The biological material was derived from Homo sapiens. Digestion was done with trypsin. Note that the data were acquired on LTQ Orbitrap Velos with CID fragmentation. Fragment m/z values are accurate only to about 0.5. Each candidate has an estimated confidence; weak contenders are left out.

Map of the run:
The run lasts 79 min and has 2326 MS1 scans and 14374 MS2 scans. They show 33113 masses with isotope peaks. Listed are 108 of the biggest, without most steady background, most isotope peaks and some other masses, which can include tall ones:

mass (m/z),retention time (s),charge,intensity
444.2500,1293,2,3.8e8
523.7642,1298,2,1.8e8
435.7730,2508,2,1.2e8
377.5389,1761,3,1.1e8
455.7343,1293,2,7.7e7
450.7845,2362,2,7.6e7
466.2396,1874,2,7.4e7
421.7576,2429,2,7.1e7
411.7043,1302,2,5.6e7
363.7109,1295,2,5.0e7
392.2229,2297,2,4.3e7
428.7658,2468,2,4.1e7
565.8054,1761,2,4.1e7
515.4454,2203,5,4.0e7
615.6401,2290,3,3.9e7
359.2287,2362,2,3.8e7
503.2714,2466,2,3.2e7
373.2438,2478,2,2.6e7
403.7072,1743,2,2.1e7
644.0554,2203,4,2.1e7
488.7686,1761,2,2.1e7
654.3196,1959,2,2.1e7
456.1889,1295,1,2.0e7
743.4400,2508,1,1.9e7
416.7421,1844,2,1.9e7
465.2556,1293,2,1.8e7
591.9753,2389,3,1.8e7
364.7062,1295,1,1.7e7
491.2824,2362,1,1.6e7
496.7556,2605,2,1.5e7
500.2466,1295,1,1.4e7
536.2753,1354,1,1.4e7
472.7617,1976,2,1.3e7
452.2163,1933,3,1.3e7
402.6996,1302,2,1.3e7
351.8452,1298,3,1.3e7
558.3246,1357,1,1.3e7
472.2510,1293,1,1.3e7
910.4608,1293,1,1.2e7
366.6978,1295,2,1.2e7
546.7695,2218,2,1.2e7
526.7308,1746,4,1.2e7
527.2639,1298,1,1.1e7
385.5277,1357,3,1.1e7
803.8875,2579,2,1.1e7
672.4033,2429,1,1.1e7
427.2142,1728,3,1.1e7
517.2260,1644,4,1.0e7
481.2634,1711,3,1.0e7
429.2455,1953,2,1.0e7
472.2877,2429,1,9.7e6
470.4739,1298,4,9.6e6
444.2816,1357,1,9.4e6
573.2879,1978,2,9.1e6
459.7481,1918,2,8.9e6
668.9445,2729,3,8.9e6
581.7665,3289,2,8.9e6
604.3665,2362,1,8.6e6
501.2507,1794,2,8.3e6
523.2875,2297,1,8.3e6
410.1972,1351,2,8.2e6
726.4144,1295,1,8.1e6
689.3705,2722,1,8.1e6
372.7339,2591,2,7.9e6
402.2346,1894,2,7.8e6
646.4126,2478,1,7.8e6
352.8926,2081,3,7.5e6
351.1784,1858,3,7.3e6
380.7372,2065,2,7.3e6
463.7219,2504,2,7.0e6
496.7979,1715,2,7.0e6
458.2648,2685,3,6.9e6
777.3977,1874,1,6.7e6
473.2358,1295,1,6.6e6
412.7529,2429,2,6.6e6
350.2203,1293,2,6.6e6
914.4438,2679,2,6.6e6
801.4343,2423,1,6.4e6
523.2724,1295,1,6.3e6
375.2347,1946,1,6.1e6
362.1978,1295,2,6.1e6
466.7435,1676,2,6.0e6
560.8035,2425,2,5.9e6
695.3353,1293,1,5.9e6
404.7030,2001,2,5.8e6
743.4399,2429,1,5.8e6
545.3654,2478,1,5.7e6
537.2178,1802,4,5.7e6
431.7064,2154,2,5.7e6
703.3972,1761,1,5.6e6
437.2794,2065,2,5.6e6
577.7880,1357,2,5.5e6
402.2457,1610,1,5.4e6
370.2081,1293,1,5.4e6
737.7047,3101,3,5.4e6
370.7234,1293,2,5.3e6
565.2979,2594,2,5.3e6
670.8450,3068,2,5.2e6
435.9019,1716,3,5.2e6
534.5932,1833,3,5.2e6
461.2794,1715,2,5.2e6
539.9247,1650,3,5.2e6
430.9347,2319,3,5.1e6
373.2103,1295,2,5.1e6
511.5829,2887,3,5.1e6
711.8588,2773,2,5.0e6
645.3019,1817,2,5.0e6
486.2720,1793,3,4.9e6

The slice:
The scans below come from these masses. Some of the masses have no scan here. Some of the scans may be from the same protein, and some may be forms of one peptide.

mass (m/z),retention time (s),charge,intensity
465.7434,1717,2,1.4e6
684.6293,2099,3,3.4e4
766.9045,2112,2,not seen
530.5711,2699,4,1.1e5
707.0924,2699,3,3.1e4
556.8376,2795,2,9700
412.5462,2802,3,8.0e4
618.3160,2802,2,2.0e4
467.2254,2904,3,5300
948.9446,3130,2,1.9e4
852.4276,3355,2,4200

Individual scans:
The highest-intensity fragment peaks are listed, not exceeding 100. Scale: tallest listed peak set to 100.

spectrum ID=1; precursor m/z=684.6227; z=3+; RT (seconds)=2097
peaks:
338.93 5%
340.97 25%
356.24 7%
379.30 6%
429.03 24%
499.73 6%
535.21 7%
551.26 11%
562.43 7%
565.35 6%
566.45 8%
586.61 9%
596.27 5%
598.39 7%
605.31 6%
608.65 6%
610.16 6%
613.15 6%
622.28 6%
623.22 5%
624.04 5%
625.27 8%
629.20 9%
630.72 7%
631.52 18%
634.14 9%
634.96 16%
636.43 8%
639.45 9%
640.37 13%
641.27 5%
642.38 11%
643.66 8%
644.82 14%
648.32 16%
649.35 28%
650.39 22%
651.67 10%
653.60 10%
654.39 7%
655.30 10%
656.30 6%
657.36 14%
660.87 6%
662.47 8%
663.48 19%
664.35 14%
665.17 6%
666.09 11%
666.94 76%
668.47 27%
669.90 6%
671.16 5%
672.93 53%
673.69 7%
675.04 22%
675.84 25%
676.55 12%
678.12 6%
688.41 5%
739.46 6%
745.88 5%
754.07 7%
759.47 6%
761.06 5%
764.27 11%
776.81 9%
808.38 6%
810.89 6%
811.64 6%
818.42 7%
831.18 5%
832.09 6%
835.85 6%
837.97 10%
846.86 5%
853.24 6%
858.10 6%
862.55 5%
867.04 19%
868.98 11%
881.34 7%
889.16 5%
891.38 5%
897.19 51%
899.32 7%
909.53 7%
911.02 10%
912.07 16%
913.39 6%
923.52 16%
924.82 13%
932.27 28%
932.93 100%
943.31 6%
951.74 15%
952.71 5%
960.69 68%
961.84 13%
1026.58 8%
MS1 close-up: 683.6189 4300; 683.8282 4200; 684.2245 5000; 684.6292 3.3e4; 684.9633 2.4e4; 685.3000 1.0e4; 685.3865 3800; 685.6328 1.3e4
Marked peaks:
* 379.30 = y3
* 649.35 = y5
* 764.27 = y6
* 897.19 = y16²⁺
* 932.27 = y17²⁺
* 644.82 = b13²⁺
* 911.02 = b17²⁺
* 960.69 = b18²⁺
What it could be:
  STAGDTHLGGEDFDNRM(ox)VN (99%)
Protein: Heat shock cognate 71 kDa protein (HSPA8, P11142)

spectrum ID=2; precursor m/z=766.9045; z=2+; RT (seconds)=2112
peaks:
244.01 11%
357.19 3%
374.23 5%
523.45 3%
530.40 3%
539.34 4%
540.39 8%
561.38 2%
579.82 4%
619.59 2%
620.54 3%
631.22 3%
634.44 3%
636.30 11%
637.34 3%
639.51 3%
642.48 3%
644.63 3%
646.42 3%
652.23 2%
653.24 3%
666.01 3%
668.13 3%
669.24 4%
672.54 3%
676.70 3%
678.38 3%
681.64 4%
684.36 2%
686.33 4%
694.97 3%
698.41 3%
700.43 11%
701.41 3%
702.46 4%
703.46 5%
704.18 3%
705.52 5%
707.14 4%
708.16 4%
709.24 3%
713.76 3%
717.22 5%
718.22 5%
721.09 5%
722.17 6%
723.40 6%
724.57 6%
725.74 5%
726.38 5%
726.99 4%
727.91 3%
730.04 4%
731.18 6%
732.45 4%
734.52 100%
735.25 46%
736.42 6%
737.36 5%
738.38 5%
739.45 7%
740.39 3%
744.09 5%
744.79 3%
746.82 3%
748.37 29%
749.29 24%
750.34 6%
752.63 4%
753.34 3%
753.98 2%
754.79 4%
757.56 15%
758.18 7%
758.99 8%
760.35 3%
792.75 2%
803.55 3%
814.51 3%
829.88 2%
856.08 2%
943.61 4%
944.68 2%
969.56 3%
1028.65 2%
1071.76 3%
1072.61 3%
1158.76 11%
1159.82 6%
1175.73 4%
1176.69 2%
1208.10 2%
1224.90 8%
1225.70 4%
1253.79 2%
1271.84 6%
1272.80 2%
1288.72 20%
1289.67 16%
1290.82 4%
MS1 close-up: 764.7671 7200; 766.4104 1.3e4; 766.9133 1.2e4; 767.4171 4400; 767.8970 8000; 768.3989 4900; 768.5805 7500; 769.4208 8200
Marked peaks:
* 244.01 = y2
* 700.43 = y6
* 943.61 = y8
* 1071.76 = y9
* 1158.76 = y10
* 374.23 = b3
* 703.46 = b6
* 1175.73 = b10
* 1288.72 = b11
* 1253.79 = y11-H2O
* 686.33 = b6-NH3
* 814.51 = b7-H2O
* 561.38 = a5
* 757.56 = prec-H2O²⁺
* 701.41 = y6 M+1
* 944.68 = y8 M+1
* 1159.82 = y10 M+1
* 1176.69 = b10 M+1
* 1289.67 = b11 M+1
What it could be:
  M(ox)LLSQNESQKIPK via the M+1 peak (98%)
Protein: UPF0711 protein C18orf21 (C18orf21, Q32NC0)

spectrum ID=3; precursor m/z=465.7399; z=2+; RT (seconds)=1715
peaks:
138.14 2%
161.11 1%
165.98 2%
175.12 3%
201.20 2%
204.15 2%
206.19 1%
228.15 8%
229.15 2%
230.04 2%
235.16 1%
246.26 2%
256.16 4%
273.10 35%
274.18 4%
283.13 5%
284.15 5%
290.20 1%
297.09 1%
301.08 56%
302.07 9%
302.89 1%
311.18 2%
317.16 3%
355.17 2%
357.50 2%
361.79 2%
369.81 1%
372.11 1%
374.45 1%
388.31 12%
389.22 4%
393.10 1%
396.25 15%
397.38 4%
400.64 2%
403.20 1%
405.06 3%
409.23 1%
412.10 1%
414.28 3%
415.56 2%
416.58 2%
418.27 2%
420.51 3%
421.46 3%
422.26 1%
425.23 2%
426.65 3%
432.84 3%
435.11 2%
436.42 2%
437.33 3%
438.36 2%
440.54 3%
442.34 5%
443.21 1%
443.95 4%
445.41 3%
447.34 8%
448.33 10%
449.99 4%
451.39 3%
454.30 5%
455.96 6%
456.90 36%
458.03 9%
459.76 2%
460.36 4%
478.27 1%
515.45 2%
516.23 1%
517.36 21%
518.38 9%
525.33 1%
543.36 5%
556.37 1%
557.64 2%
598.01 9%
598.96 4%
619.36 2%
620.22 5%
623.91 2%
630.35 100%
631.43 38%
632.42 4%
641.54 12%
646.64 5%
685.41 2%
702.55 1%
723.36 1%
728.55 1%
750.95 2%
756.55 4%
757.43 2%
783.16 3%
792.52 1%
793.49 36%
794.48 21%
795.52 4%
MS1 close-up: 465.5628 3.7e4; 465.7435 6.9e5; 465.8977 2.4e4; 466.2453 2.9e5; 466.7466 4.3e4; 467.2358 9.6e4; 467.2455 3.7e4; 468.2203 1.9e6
Marked peaks:
* 175.12 = y1
* 317.16 = y3
* 388.31 = y4
* 517.36 = y5
* 630.35 = y6
* 793.49 = y7
* 301.08 = b2
* 414.28 = b3
* 543.36 = b4
* 756.55 = b7
* 228.15 = y2-H2O
* 283.13 = b2-H2O
* 396.25 = b3-H2O
* 273.10 = a2
* 456.90 = prec-H2O²⁺
* 389.22 = y4 M+1
* 518.38 = y5 M+1
* 631.43 = y6 M+1
* 757.43 = b7 M+1
* 794.48 = y7 M+1
What it could be:
  HYLEAAAR (99%)
Protein: UPF0711 protein C18orf21 (C18orf21, Q32NC0)

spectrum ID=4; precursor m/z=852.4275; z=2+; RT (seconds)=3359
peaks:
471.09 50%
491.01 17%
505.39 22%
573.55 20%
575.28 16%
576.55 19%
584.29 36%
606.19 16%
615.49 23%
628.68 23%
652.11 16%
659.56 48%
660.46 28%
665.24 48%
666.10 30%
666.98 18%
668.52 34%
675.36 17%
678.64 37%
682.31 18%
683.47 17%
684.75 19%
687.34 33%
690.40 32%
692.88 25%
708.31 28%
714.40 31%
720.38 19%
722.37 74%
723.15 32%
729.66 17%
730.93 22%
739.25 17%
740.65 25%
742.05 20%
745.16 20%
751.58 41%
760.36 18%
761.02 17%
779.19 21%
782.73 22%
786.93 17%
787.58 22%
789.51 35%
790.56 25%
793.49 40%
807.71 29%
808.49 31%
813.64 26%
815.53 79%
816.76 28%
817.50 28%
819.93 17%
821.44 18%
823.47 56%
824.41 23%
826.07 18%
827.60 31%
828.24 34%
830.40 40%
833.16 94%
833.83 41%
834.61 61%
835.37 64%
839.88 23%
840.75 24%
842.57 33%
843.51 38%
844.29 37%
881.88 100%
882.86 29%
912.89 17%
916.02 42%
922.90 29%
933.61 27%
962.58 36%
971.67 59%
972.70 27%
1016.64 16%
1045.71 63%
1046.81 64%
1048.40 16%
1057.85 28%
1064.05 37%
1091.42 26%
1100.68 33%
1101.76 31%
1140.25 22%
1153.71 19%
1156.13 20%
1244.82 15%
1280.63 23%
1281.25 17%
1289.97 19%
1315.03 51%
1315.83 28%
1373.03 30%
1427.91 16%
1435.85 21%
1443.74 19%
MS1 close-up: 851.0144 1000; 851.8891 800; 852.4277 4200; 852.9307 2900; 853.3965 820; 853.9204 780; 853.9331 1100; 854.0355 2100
Marked peaks:
* 659.56 = y6
* 815.53 = y7
* 971.67 = y9
* 1100.68 = y10
* 1427.91 = y13
* 505.39 = b4
* 1045.71 = b9
* 576.55 = a5
* 843.51 = prec-H2O²⁺
* 972.70 = y9 M+1
What it could be:
  YLIDVEGVRPDDAIE (99%)
Protein: RNA/RNP complex-1-interacting phosphatase (DUSP11, O75319)

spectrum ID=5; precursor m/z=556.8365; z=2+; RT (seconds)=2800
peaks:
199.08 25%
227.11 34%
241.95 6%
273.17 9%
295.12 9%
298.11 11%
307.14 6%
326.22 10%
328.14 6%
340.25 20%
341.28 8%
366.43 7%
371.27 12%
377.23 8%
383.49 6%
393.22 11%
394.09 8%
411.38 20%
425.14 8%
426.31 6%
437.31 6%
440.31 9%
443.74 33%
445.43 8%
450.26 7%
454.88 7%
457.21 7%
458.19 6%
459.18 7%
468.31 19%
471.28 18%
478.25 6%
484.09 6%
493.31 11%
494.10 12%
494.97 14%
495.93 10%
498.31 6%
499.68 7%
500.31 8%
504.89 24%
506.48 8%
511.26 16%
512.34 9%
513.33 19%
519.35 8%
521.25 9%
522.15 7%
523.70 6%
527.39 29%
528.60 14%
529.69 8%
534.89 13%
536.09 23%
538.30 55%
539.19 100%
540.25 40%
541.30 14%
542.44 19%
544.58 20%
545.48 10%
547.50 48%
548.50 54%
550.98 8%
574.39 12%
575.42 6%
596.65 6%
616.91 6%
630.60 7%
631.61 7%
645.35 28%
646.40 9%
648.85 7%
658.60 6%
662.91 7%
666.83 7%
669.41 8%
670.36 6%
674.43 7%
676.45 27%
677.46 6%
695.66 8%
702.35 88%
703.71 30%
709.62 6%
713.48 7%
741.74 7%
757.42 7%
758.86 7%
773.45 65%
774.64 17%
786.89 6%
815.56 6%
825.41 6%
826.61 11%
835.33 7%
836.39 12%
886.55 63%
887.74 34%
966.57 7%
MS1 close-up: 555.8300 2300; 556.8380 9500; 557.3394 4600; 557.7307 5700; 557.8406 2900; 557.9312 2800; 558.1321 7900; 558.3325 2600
Marked peaks:
* 574.39 = y5
* 645.35 = y6
* 702.35 = y7
* 773.45 = y8
* 886.55 = y9
* 443.74 = y9²⁺
* 500.31 = y10²⁺
* 227.11 = b2
* 340.25 = b3
* 411.38 = b4
* 468.31 = b5
* 966.57 = b10
* 328.14 = y3-H2O
* 393.22 = b4-H2O
* 450.26 = b5-H2O
* 521.25 = b6-H2O
* 199.08 = a2
* 440.31 = a5
* 547.50 = prec-H2O²⁺
* 575.42 = y5 M+1
* 646.40 = y6 M+1
* 774.64 = y8 M+1
* 887.74 = y9 M+1
What it could be:
  LLLAGAEVQAK (99%)
Protein: Transcription cofactor HES-6 (HES6, Q96HZ4)

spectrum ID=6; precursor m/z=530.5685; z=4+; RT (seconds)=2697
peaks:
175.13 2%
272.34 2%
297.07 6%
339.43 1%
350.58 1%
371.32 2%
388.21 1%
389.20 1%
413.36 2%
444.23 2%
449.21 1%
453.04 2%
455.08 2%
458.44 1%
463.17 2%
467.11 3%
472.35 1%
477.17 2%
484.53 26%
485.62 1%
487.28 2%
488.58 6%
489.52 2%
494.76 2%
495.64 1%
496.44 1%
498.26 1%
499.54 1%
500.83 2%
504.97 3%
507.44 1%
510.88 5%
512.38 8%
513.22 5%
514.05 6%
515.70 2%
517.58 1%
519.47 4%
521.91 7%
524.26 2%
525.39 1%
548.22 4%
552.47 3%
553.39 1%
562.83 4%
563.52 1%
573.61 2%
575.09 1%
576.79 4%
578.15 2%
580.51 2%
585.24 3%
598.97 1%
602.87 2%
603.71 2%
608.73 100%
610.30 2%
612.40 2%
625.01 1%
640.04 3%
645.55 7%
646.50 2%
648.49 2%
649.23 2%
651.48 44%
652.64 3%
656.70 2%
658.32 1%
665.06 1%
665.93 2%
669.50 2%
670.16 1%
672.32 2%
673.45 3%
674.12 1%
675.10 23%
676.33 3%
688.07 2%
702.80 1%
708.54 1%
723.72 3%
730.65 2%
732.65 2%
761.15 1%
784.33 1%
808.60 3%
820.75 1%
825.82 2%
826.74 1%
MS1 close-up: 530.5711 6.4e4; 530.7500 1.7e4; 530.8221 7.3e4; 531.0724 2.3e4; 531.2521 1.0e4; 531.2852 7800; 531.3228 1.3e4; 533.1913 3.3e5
Marked peaks:
* 585.24 = b6
* 484.53 = b5 or b11²⁺
What it could be:
  AVSLLTSPAAGIKTVDPLPLR (90%)
Protein: Nuclear protein MDM1 (MDM1, Q8TC05)

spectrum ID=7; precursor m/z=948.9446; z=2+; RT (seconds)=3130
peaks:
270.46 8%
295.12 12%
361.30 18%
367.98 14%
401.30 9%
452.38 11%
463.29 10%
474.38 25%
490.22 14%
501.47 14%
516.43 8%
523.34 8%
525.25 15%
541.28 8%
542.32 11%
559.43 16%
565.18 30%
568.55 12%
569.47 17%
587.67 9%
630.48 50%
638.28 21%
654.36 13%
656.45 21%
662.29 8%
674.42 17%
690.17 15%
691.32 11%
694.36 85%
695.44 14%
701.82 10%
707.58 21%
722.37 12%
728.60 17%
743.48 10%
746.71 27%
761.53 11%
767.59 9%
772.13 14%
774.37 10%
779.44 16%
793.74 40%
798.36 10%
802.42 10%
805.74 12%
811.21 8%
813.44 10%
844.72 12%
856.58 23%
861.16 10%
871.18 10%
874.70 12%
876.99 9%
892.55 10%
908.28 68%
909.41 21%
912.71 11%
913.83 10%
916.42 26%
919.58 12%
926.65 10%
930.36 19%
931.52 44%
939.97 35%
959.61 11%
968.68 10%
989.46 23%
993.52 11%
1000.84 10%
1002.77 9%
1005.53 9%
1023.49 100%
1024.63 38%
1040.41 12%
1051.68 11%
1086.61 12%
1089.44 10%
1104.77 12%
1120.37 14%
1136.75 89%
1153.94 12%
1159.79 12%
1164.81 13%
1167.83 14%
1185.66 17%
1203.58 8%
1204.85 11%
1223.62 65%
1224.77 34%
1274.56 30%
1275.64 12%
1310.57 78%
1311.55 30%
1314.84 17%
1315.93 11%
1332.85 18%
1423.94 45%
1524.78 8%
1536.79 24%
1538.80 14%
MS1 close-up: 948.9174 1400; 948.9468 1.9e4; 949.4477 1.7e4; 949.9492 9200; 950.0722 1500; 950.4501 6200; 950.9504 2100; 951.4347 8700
Marked peaks:
* 361.30 = y3
* 565.18 = y5
* 694.36 = y6
* 908.28 = y8
* 1023.49 = y9
* 1136.75 = y10
* 1223.62 = y11
* 1310.57 = y12
* 1423.94 = y13
* 1538.80 = y14
* 813.44 = y15²⁺
* 474.38 = b5
* 674.42 = b7
* 761.53 = b8
* 874.70 = b9
* 989.46 = b10
* 1203.58 = b12
* 1332.85 = b13
* 1536.79 = b15
* 1005.53 = y9-H2O
* 656.45 = b7-H2O
* 743.48 = b8-H2O
* 856.58 = b9-H2O
* 1086.61 = b11-H2O
* 1185.66 = b12-H2O
* 559.43 = a6
* 939.97 = prec-H2O²⁺
* 695.44 = y6 M+1
* 909.41 = y8 M+1
* 1024.63 = y9 M+1
* 1224.77 = y11 M+1
* 1311.55 = y12 M+1
What it could be:
  ASLSDLSSLDDVEGM(ox)SVR (99%)
Protein: E3 ubiquitin-protein ligase RNF34 (RNF34, Q969K3)

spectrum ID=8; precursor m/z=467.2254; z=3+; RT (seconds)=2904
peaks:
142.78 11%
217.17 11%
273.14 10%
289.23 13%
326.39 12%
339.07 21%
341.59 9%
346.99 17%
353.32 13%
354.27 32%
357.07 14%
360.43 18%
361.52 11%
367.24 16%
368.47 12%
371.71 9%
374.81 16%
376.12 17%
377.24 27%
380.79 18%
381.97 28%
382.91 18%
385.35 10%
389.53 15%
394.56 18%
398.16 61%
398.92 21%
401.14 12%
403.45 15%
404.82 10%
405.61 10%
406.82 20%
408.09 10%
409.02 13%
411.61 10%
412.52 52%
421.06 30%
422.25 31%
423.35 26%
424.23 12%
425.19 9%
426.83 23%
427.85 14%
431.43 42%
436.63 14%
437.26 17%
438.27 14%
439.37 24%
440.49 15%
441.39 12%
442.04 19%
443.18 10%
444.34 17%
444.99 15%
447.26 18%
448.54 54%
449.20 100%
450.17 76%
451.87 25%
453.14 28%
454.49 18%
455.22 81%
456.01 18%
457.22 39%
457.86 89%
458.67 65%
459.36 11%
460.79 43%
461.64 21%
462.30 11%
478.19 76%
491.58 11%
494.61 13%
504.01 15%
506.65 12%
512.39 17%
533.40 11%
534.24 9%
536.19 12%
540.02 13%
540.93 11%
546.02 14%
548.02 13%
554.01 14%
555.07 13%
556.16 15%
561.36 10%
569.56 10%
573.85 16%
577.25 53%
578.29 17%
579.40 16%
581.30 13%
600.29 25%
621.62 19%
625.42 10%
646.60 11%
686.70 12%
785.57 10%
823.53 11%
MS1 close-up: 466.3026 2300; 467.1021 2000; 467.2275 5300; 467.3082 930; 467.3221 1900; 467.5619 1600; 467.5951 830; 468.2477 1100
Marked peaks:
* 377.24 = y3
* 478.19 = y4
* 577.25 = y5
* 289.23 = y5²⁺
* 412.52 = b6²⁺
* 512.39 = b8²⁺
* 578.29 = y5 M+1
What it could be:
  (ac)-M(ox)KFNPFVTSDR (85%)
  something else (15%)
Protein: Large ribosomal subunit protein uL24 (RPL26, P61254) (or a close relative)

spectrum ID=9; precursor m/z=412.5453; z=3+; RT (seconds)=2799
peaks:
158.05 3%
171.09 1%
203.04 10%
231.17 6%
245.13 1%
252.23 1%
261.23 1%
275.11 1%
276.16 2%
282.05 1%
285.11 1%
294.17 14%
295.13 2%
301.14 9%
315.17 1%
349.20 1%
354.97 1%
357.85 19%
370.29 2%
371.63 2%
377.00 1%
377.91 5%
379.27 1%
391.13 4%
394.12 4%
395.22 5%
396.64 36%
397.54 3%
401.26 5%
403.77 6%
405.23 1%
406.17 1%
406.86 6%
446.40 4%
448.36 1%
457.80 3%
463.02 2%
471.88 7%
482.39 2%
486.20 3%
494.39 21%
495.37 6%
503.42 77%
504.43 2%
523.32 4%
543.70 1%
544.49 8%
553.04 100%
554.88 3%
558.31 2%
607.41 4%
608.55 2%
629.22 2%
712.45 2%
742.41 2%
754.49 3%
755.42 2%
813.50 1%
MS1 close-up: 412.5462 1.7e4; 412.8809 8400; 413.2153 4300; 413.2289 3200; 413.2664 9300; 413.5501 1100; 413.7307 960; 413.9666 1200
Marked peaks:
* 294.17 = y2
* 494.39 = y4
* 607.41 = y5
* 754.49 = y6
* 377.91 = y6²⁺
* 446.40 = y7²⁺
* 503.42 = y8²⁺
* 553.04 = y9²⁺
* 231.17 = b2
* 482.39 = b4
* 471.88 = b8²⁺
* 203.04 = a2
* 495.37 = y4 M+1
* 608.55 = y5 M+1
* 755.42 = y6 M+1
What it could be:
  MVNHFIAEFK (99%)
Protein: Heat shock cognate 71 kDa protein (HSPA8, P11142)

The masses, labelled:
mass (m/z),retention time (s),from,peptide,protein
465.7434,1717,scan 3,HYLEAAAR,C18orf21
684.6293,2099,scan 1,STAGDTHLGGEDFDNRM(ox)VN,HSPA8
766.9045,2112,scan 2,M(ox)LLSQNESQKIPK via the M+1 peak,C18orf21
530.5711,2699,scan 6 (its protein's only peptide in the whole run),AVSLLTSPAAGIKTVDPLPLR,MDM1 (rests on one peptide)
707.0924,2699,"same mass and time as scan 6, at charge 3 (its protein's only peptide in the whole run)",AVSLLTSPAAGIKTVDPLPLR,MDM1 (rests on one peptide)
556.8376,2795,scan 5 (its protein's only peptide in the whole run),LLLAGAEVQAK,HES6 (rests on one peptide)
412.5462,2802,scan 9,MVNHFIAEFK,HSPA8
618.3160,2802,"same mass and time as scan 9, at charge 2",MVNHFIAEFK,HSPA8
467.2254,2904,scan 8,(ac)-M(ox)KFNPFVTSDR,RPL26 (or a close relative)
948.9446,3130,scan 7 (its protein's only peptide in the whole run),ASLSDLSSLDDVEGM(ox)SVR,RNF34 (rests on one peptide)
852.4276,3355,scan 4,YLIDVEGVRPDDAIE,DUSP11

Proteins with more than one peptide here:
- Scans 1 and 9: 2 peptides of Heat shock cognate 71 kDa protein (HSPA8, P11142). These scans cover residues 221-246 of its 646 residues.
- Scans 2 and 3: 2 peptides of UPF0711 protein C18orf21 (C18orf21, Q32NC0). These scans cover residues 5-12 and 192-204 of its 220 residues.